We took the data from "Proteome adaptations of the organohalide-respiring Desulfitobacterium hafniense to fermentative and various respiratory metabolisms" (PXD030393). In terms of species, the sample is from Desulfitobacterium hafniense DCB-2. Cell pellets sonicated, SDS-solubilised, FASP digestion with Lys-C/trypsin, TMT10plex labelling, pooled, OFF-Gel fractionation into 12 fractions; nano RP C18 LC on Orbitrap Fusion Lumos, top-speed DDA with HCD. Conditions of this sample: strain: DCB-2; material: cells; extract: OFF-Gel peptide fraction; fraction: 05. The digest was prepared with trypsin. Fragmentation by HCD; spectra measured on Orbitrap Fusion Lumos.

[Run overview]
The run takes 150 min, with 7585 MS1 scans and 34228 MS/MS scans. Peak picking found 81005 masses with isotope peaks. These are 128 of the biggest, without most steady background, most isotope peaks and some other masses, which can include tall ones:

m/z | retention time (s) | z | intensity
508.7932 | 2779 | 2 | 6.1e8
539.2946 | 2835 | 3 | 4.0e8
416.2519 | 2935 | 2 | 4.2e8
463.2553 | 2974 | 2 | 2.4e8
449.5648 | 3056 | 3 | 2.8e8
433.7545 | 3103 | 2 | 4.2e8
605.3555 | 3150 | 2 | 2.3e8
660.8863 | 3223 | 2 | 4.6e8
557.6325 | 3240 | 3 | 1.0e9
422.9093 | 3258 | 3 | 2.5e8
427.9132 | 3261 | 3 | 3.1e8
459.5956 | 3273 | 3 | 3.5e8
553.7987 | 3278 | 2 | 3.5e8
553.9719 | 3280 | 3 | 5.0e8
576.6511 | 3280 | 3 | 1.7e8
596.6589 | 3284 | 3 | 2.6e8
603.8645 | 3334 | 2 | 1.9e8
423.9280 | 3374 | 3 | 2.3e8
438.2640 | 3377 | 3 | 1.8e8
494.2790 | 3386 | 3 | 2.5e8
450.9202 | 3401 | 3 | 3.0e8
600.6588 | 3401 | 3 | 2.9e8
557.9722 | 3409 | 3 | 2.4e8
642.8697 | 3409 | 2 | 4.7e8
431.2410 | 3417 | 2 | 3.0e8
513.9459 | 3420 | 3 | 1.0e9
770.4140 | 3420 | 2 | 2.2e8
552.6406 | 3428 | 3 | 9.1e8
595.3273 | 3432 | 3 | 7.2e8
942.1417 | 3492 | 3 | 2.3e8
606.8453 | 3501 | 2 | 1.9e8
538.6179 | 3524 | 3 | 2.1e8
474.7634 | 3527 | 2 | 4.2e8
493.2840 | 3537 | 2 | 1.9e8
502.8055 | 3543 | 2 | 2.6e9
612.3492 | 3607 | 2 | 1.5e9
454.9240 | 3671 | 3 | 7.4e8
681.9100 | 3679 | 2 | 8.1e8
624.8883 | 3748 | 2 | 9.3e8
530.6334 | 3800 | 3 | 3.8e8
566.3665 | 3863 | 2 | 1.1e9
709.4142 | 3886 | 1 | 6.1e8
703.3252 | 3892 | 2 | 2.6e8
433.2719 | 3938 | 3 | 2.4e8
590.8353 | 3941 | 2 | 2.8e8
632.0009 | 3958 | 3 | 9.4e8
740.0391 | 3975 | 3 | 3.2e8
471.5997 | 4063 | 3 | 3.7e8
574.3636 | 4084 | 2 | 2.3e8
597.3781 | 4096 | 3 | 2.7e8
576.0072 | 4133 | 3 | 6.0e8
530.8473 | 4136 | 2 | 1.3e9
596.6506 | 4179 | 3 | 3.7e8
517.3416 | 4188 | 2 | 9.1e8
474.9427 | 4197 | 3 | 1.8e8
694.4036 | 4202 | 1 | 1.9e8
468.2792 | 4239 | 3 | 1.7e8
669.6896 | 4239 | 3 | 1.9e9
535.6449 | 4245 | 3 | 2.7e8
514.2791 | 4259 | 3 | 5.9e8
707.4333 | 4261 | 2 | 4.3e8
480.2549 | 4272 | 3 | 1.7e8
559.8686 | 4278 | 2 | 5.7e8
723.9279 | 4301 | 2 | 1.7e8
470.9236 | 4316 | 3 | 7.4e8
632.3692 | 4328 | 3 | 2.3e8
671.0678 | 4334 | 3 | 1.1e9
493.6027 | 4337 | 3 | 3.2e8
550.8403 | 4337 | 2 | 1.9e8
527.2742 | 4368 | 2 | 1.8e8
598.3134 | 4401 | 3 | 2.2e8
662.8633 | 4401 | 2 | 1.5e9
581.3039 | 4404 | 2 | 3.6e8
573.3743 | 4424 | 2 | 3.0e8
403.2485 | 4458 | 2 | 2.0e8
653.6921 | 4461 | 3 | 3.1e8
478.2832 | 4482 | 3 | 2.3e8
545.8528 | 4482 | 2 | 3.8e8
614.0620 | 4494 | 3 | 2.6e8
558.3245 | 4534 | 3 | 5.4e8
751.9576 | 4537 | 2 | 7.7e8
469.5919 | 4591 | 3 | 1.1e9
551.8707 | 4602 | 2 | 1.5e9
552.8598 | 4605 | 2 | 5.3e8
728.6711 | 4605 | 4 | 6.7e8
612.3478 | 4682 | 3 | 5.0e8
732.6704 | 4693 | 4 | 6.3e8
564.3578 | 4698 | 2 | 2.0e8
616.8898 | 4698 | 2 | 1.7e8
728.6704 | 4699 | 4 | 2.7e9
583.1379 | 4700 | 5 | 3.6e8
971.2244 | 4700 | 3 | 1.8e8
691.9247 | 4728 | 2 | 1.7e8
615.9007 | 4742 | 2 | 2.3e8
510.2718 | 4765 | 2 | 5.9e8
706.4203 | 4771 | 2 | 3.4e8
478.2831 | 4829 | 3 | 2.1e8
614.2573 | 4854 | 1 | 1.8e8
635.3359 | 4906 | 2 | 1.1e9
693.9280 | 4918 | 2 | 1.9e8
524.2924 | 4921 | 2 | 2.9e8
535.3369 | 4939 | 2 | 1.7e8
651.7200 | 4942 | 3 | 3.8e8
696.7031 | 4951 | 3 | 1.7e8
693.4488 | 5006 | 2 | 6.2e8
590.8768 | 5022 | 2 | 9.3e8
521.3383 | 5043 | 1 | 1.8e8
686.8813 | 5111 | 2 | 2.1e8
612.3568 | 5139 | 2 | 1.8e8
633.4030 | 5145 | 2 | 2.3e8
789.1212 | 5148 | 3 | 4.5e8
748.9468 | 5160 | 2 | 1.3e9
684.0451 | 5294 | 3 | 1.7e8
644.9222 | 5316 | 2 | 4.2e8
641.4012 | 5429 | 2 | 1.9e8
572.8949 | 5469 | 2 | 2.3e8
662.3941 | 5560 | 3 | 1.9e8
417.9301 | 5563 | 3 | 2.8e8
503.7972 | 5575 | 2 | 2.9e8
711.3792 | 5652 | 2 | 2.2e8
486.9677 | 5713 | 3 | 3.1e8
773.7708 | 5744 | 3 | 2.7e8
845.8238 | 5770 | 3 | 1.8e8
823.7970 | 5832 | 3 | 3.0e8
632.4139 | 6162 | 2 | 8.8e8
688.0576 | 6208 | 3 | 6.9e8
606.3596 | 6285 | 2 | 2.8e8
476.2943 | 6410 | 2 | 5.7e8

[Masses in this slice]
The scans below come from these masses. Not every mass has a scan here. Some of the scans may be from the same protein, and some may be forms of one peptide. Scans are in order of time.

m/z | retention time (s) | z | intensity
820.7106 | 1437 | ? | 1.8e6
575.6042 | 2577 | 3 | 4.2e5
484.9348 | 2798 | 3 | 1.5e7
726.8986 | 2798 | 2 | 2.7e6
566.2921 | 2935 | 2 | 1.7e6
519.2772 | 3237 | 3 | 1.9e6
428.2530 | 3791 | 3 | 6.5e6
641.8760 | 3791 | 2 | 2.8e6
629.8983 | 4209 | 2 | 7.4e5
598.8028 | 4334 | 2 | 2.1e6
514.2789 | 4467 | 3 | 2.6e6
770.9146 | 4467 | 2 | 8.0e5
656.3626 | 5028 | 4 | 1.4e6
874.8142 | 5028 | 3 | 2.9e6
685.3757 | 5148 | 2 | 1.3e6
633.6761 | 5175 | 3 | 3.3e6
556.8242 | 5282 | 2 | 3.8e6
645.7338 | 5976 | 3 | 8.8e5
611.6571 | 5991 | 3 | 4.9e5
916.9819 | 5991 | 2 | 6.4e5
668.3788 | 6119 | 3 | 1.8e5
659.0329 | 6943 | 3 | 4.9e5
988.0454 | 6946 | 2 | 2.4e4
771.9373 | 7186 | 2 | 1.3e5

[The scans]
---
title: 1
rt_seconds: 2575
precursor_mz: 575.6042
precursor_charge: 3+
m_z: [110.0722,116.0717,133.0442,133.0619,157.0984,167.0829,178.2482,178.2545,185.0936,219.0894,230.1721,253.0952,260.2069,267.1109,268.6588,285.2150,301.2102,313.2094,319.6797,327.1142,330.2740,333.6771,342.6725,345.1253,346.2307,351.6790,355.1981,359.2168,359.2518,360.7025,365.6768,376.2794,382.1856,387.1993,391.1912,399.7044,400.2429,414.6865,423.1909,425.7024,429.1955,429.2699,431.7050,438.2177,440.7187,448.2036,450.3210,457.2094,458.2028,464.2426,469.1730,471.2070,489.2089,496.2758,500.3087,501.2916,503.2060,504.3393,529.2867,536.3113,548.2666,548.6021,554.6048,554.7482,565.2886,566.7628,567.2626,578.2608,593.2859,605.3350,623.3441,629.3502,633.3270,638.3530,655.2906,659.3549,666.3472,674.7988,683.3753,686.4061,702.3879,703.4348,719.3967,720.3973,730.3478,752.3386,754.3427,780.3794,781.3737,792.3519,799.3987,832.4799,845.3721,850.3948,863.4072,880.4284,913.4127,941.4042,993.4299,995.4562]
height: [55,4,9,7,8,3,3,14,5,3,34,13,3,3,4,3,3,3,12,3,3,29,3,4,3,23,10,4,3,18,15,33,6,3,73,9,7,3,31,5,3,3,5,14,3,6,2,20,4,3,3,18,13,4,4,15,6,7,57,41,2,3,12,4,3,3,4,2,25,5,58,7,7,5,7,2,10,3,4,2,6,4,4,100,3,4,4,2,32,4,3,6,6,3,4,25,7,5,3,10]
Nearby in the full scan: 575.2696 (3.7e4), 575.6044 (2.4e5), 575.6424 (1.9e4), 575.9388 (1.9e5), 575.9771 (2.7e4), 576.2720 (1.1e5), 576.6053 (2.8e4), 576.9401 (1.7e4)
First choice: (+229.16)-M(+15.99)SEHDC(+57.02)PSC(+57.02)K(+229.16) (high, 99%)
What each peak is:
110.07 H immonium
133.04 C(cam) immonium
157.10 int(PS-28)
167.08 int(PS-18)
185.09 int(PS)
230.17 whole tag
253.10 int(HD)
267.11 int(EH)
268.66 y2(2+)
327.11 int(C(+57.02)PS-18)
345.13 int(C(+57.02)PS)
359.25 y1-17
360.70 y4(2+)
365.68 b4(2+)
376.28 y1
400.24 b2-64
423.19 b5(2+)
440.72 y5(2+)
464.24 b2
469.17 int(SEHD)
503.21 b6(2+)
529.29 b3-64
536.31 y2
565.29 a3
566.76 y7(2+)
567.26 y7(2+) isotope
593.29 b3
605.34 y3-18
623.34 y3
666.35 b4-64
674.80 y9(2+)
702.39 y4-18
720.40 y4
730.35 b4
781.37 b5-64
845.37 b5
863.41 y5-17
880.43 y5
941.40 b6-64
995.46 y6

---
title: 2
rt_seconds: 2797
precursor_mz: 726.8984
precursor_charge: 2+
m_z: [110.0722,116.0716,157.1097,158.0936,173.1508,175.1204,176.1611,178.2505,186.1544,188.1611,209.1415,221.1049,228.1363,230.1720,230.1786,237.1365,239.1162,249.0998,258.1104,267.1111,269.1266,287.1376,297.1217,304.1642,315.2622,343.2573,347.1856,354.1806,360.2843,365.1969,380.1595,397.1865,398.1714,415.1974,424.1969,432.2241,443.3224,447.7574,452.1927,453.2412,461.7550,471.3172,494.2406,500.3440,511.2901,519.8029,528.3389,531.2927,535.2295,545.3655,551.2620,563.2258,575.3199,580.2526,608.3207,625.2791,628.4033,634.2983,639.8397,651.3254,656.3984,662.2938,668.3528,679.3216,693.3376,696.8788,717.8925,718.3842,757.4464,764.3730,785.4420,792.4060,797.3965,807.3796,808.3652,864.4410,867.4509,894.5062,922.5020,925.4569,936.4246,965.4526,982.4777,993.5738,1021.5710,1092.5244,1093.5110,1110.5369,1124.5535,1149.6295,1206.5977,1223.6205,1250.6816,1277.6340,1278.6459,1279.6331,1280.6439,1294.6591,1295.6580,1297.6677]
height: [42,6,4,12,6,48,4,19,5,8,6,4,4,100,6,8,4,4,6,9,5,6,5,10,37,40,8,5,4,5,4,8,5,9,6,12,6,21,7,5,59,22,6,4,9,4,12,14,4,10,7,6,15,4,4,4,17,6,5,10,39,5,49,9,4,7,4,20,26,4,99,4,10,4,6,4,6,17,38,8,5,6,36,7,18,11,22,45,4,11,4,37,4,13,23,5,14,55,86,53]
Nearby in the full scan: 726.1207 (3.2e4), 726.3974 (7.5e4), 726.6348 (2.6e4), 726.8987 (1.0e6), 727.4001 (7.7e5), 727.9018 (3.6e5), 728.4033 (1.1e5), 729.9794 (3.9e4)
First choice: (+229.16)-LQGQEHVQER (high, 99%)
What each peak is:
110.07 H immonium
157.11 y1-18
158.09 y1-17
175.12 y1
209.14 int(HV-28)
228.14 int(VQ)
230.17 whole tag
237.14 int(HV)
239.12 int(EH-28)
249.10 int(EH-18)
258.11 int(QE)
267.11 int(EH)
287.14 y2-17
304.16 y2
315.26 a1
343.26 b1
365.20 int(HVQ)
415.20 y3-17
432.22 y3
443.32 a2
452.19 int(GQEH)
453.24 b6-17(2+)
461.76 b6(2+)
471.32 b2
494.24 int(QEHV)
500.34 a3
511.29 b7(2+)
528.34 b3
531.29 y4
575.32 b8(2+)
628.40 a4
639.84 b9(2+)
651.33 y5-17
656.40 b4
668.35 y5
717.89 p-18(2+)
718.38 p-17(2+)
757.45 a5
785.44 b5
797.40 y6
894.51 a6
922.50 b6
925.46 y7
965.45 y8-17
982.48 y8
993.57 a7
1021.57 b7
1092.52 y9-18
1093.51 y9-17
1110.54 y9
1149.63 b8

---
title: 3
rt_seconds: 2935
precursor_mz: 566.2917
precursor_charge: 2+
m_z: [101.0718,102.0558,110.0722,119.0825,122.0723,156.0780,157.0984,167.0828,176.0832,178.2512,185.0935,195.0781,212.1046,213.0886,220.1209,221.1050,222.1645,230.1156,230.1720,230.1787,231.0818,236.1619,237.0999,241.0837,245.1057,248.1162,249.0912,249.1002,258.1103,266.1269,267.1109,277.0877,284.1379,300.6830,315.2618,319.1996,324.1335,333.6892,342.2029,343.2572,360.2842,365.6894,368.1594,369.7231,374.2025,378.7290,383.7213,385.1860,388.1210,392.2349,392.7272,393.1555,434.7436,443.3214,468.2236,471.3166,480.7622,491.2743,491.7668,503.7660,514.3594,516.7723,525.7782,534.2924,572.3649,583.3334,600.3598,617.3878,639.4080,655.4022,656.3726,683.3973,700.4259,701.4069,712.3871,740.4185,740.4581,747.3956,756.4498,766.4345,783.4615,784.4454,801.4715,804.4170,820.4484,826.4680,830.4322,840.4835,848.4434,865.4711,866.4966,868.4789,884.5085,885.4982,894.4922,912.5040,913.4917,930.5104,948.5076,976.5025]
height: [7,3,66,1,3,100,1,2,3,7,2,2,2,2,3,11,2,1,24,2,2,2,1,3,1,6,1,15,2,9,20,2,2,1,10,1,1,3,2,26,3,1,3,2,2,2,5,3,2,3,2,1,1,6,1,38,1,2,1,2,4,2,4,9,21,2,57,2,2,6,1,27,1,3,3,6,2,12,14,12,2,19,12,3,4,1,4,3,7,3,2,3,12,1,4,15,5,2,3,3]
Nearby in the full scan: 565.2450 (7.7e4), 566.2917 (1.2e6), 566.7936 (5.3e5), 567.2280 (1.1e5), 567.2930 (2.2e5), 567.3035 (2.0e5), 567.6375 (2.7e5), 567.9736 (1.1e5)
First choice: (+229.16)-LQEM(+15.99)TQH (high, 99%)
What each peak is:
101.07 Q immonium
102.06 E immonium
110.07 H immonium
156.08 y1
212.10 int(TQ-18)
230.12 int(TQ)
230.17 whole tag
231.08 int(M(+15.99)T-18)
249.09 int(M(+15.99)T)
258.11 int(QE)
266.13 y2-18
267.11 y2-17
277.09 int(EM(+15.99))
284.14 y2
315.26 a1
343.26 b1
368.16 y3-17
385.19 y3
443.32 a2
468.22 y4-64
471.32 b2
534.29 p-64(2+)
572.36 a3
583.33 b3-17
600.36 b3
683.40 b4-64
747.40 b4
784.45 b5-64
820.45 a5
830.43 b5-18
848.44 b5
912.50 b6-64
948.51 a6
976.50 b6

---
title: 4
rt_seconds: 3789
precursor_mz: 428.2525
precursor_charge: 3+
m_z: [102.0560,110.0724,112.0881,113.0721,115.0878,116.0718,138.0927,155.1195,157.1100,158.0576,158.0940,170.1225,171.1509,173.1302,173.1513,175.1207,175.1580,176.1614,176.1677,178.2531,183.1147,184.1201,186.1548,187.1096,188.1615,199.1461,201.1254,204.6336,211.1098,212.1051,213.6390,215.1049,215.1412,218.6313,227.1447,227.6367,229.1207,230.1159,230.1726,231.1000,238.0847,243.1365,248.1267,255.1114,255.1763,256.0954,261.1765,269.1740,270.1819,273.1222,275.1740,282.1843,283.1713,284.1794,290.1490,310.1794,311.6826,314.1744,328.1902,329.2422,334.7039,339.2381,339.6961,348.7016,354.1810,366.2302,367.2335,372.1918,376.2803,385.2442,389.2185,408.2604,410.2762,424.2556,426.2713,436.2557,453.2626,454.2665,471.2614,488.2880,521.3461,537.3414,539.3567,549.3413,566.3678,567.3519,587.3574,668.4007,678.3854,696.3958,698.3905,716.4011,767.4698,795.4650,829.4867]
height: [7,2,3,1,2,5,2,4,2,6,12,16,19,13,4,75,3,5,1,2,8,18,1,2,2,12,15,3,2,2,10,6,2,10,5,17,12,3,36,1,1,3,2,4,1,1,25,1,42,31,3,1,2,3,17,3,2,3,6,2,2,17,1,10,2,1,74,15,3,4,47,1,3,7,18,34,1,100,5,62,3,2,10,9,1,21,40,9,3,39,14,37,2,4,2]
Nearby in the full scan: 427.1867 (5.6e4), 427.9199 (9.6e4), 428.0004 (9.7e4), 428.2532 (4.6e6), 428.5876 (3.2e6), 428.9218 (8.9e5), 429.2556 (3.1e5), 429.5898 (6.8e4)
First choice: (+229.16)-HSIEVVVDR (high, 99%)
What each peak is:
102.06 E immonium
110.07 H immonium
112.09 R-17 immonium
157.11 y1-18
158.09 y1-17
171.15 int(VV-28)
173.13 int(SI-28)
175.12 y1
183.11 int(SI-18)
184.12 b1(2+)
187.11 int(VD-28)
199.15 int(VV)
201.13 int(SI)
211.11 int(EV-18)
215.10 int(VD)
215.14 int(IE-28)
218.63 b2-18(2+)
227.64 b2(2+)
229.12 int(EV)
230.17 whole tag
243.14 int(IE)
273.12 y2-17
275.17 b3-18(2+)
284.18 b3(2+)
290.15 y2
310.18 int(EVV-18)
314.17 int(VVD)
328.19 int(EVV)
339.24 a1
339.70 b4-18(2+)
348.70 b4(2+)
367.23 b1
372.19 y3-17
389.22 y3
426.27 a2
436.26 b2-18
454.27 b2
471.26 y4-17
488.29 y4
539.36 a3
549.34 b3-18
567.35 b3
587.36 y5
668.40 a4
678.39 b4-18
696.40 b4
698.39 y6-18
716.40 y6
767.47 a5
795.47 b5
829.49 y7

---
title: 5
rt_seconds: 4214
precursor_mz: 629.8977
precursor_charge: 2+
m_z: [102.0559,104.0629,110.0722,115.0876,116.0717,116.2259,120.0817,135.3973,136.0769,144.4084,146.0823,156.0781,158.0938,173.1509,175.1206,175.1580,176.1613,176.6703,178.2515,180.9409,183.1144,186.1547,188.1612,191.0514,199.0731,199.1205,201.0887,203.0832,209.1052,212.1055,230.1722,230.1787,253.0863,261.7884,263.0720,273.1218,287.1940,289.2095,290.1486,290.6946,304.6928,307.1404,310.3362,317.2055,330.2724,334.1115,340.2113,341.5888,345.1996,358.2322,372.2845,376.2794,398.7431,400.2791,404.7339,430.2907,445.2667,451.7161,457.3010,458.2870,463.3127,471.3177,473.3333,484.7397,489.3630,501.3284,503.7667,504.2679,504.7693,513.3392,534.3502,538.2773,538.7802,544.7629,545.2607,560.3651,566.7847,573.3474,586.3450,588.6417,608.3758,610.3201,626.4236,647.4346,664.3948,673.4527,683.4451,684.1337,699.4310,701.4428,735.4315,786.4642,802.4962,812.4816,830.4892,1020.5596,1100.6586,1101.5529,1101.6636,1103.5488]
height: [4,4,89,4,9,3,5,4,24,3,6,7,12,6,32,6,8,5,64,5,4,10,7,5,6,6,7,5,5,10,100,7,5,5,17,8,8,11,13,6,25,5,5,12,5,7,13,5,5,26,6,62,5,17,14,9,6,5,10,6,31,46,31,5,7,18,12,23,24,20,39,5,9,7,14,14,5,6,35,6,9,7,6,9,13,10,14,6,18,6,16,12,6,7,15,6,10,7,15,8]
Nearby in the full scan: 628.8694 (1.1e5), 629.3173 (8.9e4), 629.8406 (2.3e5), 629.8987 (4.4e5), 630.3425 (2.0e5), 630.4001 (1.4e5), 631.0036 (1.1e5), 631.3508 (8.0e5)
First choice: (+229.16)-QVEISPK(+229.16) (high, 98%)
What each peak is:
102.06 E immonium
230.17 whole tag
358.23 b1
376.28 y1
457.30 b2
473.33 y2
560.37 y3
586.35 b3
673.45 y4
699.43 b4
786.46 b5
802.50 y5

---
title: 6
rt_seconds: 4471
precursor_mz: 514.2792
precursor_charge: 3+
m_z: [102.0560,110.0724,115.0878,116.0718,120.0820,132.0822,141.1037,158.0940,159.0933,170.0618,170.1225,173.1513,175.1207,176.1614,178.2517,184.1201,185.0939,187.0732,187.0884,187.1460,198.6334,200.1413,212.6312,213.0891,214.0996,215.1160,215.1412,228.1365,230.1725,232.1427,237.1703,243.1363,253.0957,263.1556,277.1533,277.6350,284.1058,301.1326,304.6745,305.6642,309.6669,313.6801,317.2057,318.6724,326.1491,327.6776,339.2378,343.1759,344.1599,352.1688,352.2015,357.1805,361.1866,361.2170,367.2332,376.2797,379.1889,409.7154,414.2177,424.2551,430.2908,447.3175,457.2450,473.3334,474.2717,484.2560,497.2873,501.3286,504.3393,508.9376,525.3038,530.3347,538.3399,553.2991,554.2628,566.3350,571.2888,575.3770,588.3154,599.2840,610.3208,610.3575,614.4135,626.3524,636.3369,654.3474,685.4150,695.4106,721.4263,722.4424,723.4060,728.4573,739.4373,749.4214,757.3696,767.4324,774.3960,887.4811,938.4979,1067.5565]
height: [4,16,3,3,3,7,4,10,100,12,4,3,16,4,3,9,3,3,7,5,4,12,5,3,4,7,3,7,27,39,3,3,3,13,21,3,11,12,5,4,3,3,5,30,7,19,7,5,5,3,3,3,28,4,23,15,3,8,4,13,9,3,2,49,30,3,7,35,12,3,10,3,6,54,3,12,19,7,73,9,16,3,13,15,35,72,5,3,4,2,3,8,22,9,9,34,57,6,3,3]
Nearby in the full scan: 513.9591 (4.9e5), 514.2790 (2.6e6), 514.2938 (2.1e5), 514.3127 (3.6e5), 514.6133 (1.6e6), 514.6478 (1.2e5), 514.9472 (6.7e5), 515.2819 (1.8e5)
First choice: (+229.16)-HGETLWNIEGR (high, 99%)
What each peak is:
102.06 E immonium
110.07 H immonium
158.09 y1-17
159.09 W immonium
175.12 y1
184.12 b1(2+)
187.07 int(GE)
187.15 int(TL-28)
200.14 int(NI-28)
212.63 b2(2+)
215.12 y2-17
215.14 int(TL)
228.14 int(NI)
230.17 whole tag
232.14 y2
243.14 int(IE)
277.15 b3(2+)
301.13 int(WN)
318.67 b4-18(2+)
327.68 b4(2+)
339.24 a1
343.18 y3-18
344.16 y3-17
357.18 int(NIE)
361.19 y3
367.23 b1
379.19 y6-17(2+)
414.22 int(LWN)
424.26 b2
457.25 y4-17
474.27 y4
525.30 a3
553.30 b3
571.29 y5-17
588.32 y5
626.35 a4
636.34 b4-18
654.35 b4
739.44 a5
749.42 b5-18
757.37 y6-17
767.43 b5
774.40 y6
887.48 y7
1067.56 b7
Probably mixed in: (+229.16)-SIAINQPDPK(+229.16) [z=3] - y1 376.28, b2 430.29, y2 473.33, b3 501.33, b4 614.41, y4 685.42, b5 728.46

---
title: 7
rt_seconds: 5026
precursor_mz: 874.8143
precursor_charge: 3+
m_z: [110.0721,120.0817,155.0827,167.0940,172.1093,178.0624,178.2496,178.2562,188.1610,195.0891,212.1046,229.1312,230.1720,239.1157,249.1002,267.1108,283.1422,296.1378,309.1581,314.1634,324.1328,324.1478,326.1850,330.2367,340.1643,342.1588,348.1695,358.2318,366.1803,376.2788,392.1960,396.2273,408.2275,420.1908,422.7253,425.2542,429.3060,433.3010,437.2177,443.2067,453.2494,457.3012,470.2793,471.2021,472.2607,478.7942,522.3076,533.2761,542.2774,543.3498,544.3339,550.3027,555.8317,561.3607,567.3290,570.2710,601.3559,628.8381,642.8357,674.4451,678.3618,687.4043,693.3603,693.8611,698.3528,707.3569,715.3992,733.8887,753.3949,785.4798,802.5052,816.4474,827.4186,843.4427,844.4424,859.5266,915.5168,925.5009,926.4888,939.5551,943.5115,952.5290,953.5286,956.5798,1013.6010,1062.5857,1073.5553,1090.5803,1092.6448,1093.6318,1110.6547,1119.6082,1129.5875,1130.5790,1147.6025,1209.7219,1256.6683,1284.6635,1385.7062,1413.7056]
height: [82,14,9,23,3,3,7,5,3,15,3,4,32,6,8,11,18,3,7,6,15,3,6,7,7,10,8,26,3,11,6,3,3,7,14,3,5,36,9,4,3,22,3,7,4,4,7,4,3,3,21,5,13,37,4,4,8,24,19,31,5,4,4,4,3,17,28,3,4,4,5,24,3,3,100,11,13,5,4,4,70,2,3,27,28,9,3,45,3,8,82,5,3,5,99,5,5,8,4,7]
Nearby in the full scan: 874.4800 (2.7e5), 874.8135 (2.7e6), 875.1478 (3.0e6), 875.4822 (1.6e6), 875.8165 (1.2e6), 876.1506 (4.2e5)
First choice: (+229.16)-QVSGNEVFGHEVPGPGQLQGK(+229.16) (high, 99%)
What each peak is:
110.07 H immonium
120.08 F immonium
155.08 int(PG)
167.09 int(GH-28)
195.09 int(GH)
212.10 int(GPG)
230.17 whole tag
239.12 int(HE-28)
249.10 int(HE-18)
267.11 int(HE)
283.14 int(PGQ)
309.16 int(PGPG)
324.13 int(GHE)
330.24 a1
340.16 int(GPGQ)
342.16 int(FGH)
348.17 int(HEV-18)
358.23 b1
366.18 int(HEV)
376.28 y1
396.23 int(PGQL)
429.31 a2
433.30 y2
437.22 int(PGPGQ)
457.30 b2
470.28 y7-17(2+)
471.20 int(FGHE)
478.79 y7(2+)
543.35 y3-18
544.33 b3
550.30 int(PGPGQL)
555.83 y9(2+)
561.36 y3
601.36 b4
642.84 b10(2+)
674.45 y4
687.40 a5
698.35 b11-18(2+)
707.36 b11(2+)
715.40 b5
785.48 y5-17
802.51 y5
816.45 a6
827.42 b6-17
844.44 b6
859.53 y6
915.52 a7
925.50 b7-18
926.49 b7-17
939.56 y7-17
943.51 b7
956.58 y7
1013.60 y8
1062.59 a8
1073.56 b8-17
1090.58 b8
1093.63 y9-17
1110.65 y9
1119.61 a9
1129.59 b9-18
1130.58 b9-17
1147.60 b9
1209.72 y10
1256.67 a10
1284.66 b10
1385.71 a11
1413.71 b11

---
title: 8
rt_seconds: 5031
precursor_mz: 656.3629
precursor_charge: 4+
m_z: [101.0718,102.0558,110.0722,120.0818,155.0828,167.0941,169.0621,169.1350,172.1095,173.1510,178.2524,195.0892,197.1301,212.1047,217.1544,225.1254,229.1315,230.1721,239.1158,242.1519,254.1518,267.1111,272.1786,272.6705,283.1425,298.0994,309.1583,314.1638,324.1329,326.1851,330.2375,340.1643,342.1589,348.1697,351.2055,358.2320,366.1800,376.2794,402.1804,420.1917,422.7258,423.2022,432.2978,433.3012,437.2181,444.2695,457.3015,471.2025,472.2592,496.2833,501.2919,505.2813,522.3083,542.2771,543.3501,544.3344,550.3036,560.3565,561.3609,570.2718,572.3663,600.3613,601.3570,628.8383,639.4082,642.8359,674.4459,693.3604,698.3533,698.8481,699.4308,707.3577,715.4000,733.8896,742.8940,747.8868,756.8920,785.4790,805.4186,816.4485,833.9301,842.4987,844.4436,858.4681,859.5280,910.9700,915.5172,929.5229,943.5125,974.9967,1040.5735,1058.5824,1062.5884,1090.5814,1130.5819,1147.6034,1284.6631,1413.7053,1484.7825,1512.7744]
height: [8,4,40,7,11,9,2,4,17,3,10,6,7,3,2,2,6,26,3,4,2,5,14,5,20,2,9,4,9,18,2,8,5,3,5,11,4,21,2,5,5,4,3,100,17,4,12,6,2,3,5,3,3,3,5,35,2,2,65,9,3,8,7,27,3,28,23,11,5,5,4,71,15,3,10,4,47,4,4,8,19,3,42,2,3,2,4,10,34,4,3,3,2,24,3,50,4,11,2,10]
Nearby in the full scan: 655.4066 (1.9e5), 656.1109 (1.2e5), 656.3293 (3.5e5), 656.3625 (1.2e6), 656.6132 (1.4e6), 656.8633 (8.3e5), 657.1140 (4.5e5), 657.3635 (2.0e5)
Same neutral mass as scan 7, at another charge and at about the same time. Recurring here: that scan's b10(2+), b11, b11(2+), y1, y2, y3, y4 and y6.
First choice: (+229.16)-QVSGNEVFGHEVPGPGQLQGK(+229.16) (high, 99%)
What each peak is:
101.07 Q immonium
102.06 E immonium
110.07 H immonium
120.08 F immonium
155.08 int(PG)
167.09 int(GH-28)
169.14 int(VP-28)
195.09 int(GH)
197.13 int(VP)
212.10 int(GPG)
217.15 y2(2+)
230.17 whole tag
239.12 int(HE-28)
242.15 int(QL)
254.15 int(VPG)
267.11 int(HE)
272.67 y3-17(2+)
283.14 int(PGQ)
309.16 int(PGPG)
324.13 int(GHE)
330.24 a1
340.16 int(GPGQ)
342.16 int(FGH)
348.17 int(HEV-18)
351.21 int(VPGP)
358.23 b1
366.18 int(HEV)
376.28 y1
423.20 int(GHEV)
433.30 y2
437.22 int(PGPGQ)
457.30 b2
471.20 int(FGHE)
543.35 y3-18
544.33 b3
550.30 int(PGPGQL)
561.36 y3
601.36 b4
642.84 b10(2+)
674.45 y4
698.35 b11-18(2+)
698.85 b11-17(2+)
707.36 b11(2+)
715.40 b5
747.89 b12-18(2+)
756.89 b12(2+)
785.48 y5-17
805.42 b13(2+)
816.45 a6
833.93 b14(2+)
842.50 y6-17
844.44 b6
859.53 y6
910.97 b16(2+)
915.52 a7
943.51 b7
975.00 b17(2+)
1062.59 a8
1090.58 b8
1130.58 b9-17
1147.60 b9
1284.66 b10
1413.71 b11
1484.78 a12
1512.77 b12

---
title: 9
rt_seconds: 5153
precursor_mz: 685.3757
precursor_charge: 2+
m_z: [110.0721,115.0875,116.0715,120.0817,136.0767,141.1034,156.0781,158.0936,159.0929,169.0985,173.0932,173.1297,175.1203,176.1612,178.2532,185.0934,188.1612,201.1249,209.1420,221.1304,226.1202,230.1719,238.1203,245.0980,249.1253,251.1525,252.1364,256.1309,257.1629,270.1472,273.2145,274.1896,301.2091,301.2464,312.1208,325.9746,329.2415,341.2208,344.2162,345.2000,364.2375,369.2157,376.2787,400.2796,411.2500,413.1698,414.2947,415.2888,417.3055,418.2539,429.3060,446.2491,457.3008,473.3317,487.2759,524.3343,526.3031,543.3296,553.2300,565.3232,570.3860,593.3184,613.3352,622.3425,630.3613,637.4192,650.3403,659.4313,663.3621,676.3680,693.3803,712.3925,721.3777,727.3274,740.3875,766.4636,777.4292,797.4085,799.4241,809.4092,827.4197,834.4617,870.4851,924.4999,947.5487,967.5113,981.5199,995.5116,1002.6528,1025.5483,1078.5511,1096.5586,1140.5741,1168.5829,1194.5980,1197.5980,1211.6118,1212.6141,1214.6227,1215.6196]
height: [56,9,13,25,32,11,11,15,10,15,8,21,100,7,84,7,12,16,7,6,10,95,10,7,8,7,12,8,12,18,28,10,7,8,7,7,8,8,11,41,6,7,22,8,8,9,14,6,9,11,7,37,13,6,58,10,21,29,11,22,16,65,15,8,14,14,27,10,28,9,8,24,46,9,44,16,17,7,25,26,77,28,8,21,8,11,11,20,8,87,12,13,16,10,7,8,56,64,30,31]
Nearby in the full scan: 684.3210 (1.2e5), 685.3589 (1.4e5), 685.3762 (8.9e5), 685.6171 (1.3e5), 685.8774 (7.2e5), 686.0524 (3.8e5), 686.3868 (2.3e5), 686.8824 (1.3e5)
First choice: (+229.16)-DTFFSPATVR (high, 99%)
What each peak is:
120.08 F immonium
158.09 y1-17
175.12 y1
230.17 whole tag
238.12 int(SPA-18)
252.14 int(PAT-18)
256.13 int(SPA)
257.16 y2-17
270.15 int(PAT)
274.19 y2
345.20 b1
369.22 int(PATV)
418.25 a2
446.25 b2
526.30 y5-17
543.33 y5
565.32 a3
593.32 b3
613.34 y6-17
630.36 y6
676.37 p-18(2+)
712.39 a4
740.39 b4
777.43 y7
799.42 a5
809.41 b5-18
827.42 b5
924.50 y8
967.51 a7
995.51 b7
1025.55 y9
1078.55 b8-18
1096.56 b8

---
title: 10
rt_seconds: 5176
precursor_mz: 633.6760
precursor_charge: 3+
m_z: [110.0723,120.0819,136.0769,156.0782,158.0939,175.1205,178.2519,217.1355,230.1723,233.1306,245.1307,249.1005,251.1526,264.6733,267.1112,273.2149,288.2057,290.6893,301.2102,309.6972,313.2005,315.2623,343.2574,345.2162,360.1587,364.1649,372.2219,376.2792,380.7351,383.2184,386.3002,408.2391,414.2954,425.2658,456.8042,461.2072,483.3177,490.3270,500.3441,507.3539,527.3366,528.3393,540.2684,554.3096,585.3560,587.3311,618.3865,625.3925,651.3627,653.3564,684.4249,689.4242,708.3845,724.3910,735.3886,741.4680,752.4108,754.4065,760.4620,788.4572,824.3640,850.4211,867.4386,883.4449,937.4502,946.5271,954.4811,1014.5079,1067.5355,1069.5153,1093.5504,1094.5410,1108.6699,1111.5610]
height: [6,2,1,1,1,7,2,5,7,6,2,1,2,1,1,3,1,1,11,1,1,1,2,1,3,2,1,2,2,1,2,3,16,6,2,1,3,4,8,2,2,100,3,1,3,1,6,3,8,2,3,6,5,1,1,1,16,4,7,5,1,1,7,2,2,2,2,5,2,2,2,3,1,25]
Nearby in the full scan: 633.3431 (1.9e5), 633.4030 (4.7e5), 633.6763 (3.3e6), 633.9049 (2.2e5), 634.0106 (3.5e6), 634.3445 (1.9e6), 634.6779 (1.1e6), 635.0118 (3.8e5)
First choice: (+229.16)-ALNPYPFDTPEHLR (high, 99%)
What each peak is:
110.07 H immonium
120.08 F immonium
136.08 Y immonium
158.09 y1-17
175.12 y1
217.14 int(PF-28)
230.17 whole tag
245.13 int(PF)
249.10 int(EH-18)
251.15 int(HL)
267.11 int(EH)
273.21 a1
288.21 y2
301.21 b1
360.16 int(PFD)
364.16 int(PEH)
386.30 a2
408.24 y3-17
414.30 b2
425.27 y3
461.21 int(PFDT)
500.34 a3
528.34 b3
554.31 y4
625.39 b4
651.36 y5
735.39 y6-17
752.41 y6
760.46 a5
788.46 b5
850.42 y7-17
867.44 y7
1014.51 y8
1093.55 y9-18
1094.54 y9-17
1111.56 y9

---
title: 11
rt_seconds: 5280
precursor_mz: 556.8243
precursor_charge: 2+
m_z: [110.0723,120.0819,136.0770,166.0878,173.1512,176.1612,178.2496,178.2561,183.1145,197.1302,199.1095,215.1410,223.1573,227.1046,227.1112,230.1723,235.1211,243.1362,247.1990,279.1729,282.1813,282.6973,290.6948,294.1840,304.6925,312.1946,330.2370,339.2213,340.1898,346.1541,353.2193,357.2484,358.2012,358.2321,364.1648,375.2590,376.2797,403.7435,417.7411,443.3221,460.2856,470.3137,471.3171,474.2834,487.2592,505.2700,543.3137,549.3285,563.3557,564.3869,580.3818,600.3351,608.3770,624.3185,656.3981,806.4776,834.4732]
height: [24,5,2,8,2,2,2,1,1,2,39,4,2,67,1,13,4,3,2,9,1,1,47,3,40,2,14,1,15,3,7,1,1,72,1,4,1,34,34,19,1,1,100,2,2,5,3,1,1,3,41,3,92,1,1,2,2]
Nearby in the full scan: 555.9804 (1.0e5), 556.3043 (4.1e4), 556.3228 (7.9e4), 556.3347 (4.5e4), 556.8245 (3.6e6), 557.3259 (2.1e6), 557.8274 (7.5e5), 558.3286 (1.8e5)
First choice: (+229.16)-QLHPELF (high, 98%)
What each peak is:
110.07 H immonium
120.08 F immonium
166.09 y1
199.11 int(PE-28)
215.14 int(EL-28)
227.10 int(PE)
230.17 whole tag
235.12 int(HP)
243.14 int(EL)
279.17 y2
330.24 a1
340.19 int(PEL)
346.15 int(HPE-18)
353.22 b4(2+)
358.23 b1
364.16 int(HPE)
417.74 b5(2+)
443.32 a2
471.32 b2
474.28 b6(2+)
487.26 y4-18
505.27 y4
580.38 a3
608.38 b3
624.32 y5-18
806.48 a5
834.47 b5

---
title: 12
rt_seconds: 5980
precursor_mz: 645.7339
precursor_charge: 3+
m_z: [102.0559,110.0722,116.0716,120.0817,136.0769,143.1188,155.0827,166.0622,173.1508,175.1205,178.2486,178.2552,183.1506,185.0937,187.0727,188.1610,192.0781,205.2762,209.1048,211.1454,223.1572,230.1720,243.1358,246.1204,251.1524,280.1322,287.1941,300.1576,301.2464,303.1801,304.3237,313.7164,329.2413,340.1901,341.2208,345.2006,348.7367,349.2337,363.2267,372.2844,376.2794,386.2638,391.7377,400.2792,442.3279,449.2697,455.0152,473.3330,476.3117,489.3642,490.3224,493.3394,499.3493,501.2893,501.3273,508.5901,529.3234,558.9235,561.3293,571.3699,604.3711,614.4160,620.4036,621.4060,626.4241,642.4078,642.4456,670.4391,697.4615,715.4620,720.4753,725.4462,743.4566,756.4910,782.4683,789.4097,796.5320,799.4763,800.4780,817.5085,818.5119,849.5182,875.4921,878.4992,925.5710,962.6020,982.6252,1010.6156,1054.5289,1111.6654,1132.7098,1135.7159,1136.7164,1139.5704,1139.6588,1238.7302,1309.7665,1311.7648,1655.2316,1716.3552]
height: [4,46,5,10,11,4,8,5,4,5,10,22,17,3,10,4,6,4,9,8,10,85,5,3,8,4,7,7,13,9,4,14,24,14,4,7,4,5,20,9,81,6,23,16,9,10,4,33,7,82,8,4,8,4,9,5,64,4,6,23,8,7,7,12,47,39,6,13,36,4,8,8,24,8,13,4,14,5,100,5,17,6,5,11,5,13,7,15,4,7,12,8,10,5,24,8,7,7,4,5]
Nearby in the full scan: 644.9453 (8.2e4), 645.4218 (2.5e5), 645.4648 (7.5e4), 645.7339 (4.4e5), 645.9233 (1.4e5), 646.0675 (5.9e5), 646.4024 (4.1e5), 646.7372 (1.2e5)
First choice: (+229.16)-GIEITGPLEVAHLK(+229.16) (high, 99%)
What each peak is:
102.06 E immonium
110.07 H immonium
155.08 int(GP)
183.15 int(PL-28)
209.10 int(AH)
211.15 int(PL)
223.16 int(HL-28)
230.17 whole tag
243.14 int(IE)
251.15 int(HL)
287.19 b1
300.16 int(EVA)
313.72 y3(2+)
340.19 int(PLE)
349.23 y4(2+)
372.28 a2
376.28 y1
400.28 b2
489.36 y2
501.33 a3
529.32 b3
614.42 a4
626.42 y3
642.41 b4
697.46 y4
715.46 a5
725.45 b5-18
743.46 b5
782.47 b6-18
796.53 y5
800.48 b6
925.57 y6
982.63 a8
1010.62 b8
1111.67 a9
1135.72 y8
1136.72 y8 isotope
1139.66 b9
1238.73 b10
1309.77 b11

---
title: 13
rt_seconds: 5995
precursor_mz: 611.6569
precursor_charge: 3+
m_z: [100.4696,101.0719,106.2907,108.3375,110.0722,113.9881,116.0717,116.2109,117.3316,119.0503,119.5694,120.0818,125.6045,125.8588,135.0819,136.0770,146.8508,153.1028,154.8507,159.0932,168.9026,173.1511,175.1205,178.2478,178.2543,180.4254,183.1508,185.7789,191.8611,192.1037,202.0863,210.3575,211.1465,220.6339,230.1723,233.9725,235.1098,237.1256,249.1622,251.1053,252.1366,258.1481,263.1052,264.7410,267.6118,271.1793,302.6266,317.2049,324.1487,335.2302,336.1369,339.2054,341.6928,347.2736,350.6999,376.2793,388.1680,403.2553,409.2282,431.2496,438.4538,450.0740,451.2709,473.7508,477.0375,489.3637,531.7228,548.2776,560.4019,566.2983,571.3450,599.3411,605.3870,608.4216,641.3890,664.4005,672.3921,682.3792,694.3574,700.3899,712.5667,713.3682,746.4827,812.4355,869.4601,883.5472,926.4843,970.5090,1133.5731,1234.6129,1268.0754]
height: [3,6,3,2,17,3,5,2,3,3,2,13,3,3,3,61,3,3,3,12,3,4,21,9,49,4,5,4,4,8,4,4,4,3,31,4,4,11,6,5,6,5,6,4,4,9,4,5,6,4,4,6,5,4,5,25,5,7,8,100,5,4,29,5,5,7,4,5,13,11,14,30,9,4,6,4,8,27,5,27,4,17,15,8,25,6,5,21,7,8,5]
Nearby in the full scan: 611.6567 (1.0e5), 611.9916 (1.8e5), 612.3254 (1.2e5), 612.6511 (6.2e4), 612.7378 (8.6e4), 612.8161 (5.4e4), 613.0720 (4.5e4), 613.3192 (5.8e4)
First choice: (+229.16)-SNPATYTGVFDYIR (high, 99%)
What each peak is:
120.08 F immonium
136.08 Y immonium
175.12 y1
230.17 whole tag
235.11 int(FD-28)
258.15 int(TGV)
263.11 int(FD)
271.18 y2-17
317.20 b1
403.26 a2
431.25 b2
451.27 y3
566.30 y4
571.35 a4
599.34 b4
672.39 a5
682.38 b5-18
700.39 b5
713.37 y5
812.44 y6
869.46 y7
970.51 y8
1133.57 y9
1234.61 y10

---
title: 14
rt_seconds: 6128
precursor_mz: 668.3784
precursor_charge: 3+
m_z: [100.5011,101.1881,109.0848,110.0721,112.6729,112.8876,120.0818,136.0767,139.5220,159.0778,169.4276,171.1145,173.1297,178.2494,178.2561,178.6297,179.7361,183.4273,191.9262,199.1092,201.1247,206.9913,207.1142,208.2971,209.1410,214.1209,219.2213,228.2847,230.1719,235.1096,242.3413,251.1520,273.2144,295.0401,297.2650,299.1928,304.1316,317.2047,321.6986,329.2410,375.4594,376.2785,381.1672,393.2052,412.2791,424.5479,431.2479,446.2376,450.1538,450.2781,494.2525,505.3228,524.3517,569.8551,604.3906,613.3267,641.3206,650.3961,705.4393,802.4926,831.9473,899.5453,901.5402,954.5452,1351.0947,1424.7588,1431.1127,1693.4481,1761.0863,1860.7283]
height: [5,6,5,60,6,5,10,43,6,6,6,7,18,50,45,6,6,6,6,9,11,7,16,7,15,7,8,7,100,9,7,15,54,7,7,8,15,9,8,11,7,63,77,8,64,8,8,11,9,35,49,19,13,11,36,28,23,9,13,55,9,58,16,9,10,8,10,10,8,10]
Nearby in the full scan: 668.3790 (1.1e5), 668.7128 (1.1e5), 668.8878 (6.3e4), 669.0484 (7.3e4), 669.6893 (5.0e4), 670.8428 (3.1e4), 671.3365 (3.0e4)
First choice: unassigned

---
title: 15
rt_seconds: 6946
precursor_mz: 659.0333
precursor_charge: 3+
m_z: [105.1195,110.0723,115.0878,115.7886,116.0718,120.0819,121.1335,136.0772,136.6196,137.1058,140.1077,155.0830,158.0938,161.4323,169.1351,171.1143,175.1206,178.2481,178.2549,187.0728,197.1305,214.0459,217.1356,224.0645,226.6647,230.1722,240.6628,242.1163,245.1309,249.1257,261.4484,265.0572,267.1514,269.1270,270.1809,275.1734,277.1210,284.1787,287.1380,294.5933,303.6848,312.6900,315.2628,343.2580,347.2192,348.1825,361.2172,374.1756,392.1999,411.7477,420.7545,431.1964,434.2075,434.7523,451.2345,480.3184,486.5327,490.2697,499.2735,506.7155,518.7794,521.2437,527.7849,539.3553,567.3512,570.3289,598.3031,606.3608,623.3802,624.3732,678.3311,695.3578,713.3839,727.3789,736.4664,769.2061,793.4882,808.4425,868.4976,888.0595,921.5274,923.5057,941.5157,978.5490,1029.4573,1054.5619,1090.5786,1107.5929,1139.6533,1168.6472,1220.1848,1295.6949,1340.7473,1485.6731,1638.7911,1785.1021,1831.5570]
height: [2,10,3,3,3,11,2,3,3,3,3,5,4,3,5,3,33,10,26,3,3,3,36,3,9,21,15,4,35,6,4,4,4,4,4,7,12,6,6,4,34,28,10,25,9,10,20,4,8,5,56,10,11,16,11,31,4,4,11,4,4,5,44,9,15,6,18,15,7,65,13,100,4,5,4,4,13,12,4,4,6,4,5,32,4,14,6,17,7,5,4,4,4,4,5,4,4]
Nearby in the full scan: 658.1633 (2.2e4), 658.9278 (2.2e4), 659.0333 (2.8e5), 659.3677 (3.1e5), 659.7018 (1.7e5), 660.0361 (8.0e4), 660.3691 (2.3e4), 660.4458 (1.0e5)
First choice: (+229.16)-IHSGPFEGLIPFFER (high, 99%)
What each peak is:
110.07 H immonium
120.08 F immonium
155.08 int(GP)
158.09 y1-17
171.11 int(GL)
175.12 y1
187.07 int(EG)
217.14 int(PF-28)
230.17 whole tag
240.66 b2(2+)
242.12 int(SGP)
245.13 int(PF)
249.13 int(FE-28)
275.17 b3-18(2+)
277.12 int(FE)
284.18 b3(2+)
287.14 y2-17
303.68 b4-18(2+)
312.69 b4(2+)
315.26 a1
343.26 b1
348.18 y5(2+)
361.22 b5(2+)
374.18 int(PFE)
392.20 int(PFF)
431.20 int(GPFE)
434.21 y3-17
434.75 b6(2+)
451.23 y3
480.32 b2
490.27 b7-18(2+)
499.27 b7(2+)
518.78 b8-18(2+)
521.24 int(PFFE)
527.78 b8(2+)
539.36 a3
567.35 b3
598.30 y4
606.36 b4-18
624.37 b4
678.33 y5-17
695.36 y5
808.44 y6
868.50 b6
921.53 y7
978.55 y8
1054.56 b8
1107.59 y9

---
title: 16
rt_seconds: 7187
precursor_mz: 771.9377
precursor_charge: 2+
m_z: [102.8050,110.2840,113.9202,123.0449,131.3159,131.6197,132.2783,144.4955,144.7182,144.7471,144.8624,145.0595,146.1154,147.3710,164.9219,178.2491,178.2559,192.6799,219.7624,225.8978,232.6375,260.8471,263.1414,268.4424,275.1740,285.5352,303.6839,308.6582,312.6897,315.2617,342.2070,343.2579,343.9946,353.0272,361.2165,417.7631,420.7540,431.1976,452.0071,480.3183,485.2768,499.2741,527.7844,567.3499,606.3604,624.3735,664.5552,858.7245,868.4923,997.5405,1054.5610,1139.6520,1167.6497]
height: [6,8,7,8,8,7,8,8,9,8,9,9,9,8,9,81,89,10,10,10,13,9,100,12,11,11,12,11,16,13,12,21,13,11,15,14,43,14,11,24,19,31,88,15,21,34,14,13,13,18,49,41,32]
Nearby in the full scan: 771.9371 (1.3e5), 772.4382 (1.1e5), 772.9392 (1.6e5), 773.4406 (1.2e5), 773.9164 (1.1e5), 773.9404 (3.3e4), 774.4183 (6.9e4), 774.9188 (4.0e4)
Against scan 15, the neutral mass is about 432.22 Da lighter. Recurring here: scan 15's b1, b2, b3, b4, b6, b7(2+), b8 and b8(2+). Moved by the same mass: that scan's y5 to 263.14 (y2 here).
First choice: (+229.16)-IHSGPFEGLIPF (high, 99%)
What each peak is:
263.14 y2
315.26 a1
343.26 b1
431.20 int(GPFE)
480.32 b2
499.27 b7(2+)
527.78 b8(2+)
567.35 b3
606.36 b4-18
624.37 b4
868.49 b6
997.54 b7
1054.56 b8
1139.65 a9
1167.65 b9

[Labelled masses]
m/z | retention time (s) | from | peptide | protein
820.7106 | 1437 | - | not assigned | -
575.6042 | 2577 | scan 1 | (+229.16)-M(+15.99)SEHDC(+57.02)PSC(+57.02)K(+229.16) | uvrA
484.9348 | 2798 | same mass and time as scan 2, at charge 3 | (+229.16)-LQGQEHVQER | Cobalamin (Vitamin B12) biosynthesis CbiG protein (B8G237)
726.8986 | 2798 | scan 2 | (+229.16)-LQGQEHVQER | Cobalamin (Vitamin B12) biosynthesis CbiG protein (B8G237)
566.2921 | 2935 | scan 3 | (+229.16)-LQEM(+15.99)TQH | hflX
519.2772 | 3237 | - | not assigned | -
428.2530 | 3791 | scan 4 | (+229.16)-HSIEVVVDR | uvrA
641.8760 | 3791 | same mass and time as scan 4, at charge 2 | (+229.16)-HSIEVVVDR | uvrA
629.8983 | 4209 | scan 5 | (+229.16)-QVEISPK(+229.16) | Cobalamin (Vitamin B12) biosynthesis CbiG protein (B8G237)
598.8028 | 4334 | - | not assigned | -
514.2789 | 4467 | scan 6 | (+229.16)-HGETLWNIEGR | Phosphoglycerate mutase (B8FYT9)
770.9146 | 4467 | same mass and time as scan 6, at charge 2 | (+229.16)-HGETLWNIEGR | Phosphoglycerate mutase (B8FYT9)
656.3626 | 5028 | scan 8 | (+229.16)-QVSGNEVFGHEVPGPGQLQGK(+229.16) | Cobalamin (Vitamin B12) biosynthesis CbiG protein (B8G237)
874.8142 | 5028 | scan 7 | (+229.16)-QVSGNEVFGHEVPGPGQLQGK(+229.16) | Cobalamin (Vitamin B12) biosynthesis CbiG protein (B8G237)
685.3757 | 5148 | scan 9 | (+229.16)-DTFFSPATVR | Uroporphyrinogen decarboxylase (URO-D) domain-containing protein (B8FQP8)
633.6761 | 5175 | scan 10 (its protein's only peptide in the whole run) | (+229.16)-ALNPYPFDTPEHLR | C_GCAxxG_C_C family protein (B8FRN7) (rests on one peptide)
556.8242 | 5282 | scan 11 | (+229.16)-QLHPELF | Phosphoglycerate mutase (B8FYT9)
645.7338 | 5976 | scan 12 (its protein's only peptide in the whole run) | (+229.16)-GIEITGPLEVAHLK(+229.16) | dapB (rests on one peptide)
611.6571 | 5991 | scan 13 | (+229.16)-SNPATYTGVFDYIR | uvrA
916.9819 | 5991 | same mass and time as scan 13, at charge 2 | (+229.16)-SNPATYTGVFDYIR | uvrA
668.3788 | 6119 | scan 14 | not assigned | -
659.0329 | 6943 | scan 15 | (+229.16)-IHSGPFEGLIPFFER | uvrA
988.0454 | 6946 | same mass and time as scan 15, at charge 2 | (+229.16)-IHSGPFEGLIPFFER | uvrA
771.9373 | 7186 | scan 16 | (+229.16)-IHSGPFEGLIPF | uvrA

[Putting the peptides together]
- Scans 1, 4, 13, 15 and 16: 5 peptides of UvrABC system protein A (uvrA, B8FYX7). These scans cover residues 200-208, 369-383, 401-410 and 698-711 of its 940 residues.
- Scans 2, 5, 7 and 8: 3 peptides of Cobalamin (Vitamin B12) biosynthesis CbiG protein (Dhaf_1299, B8G237). These scans cover residues 37-46, 222-242 and 278-284 of its 379 residues.
- Scans 6 and 11: 2 peptides of Phosphoglycerate mutase (Dhaf_2989, B8FYT9). These scans cover residues 9-19 and 99-105 of its 217 residues.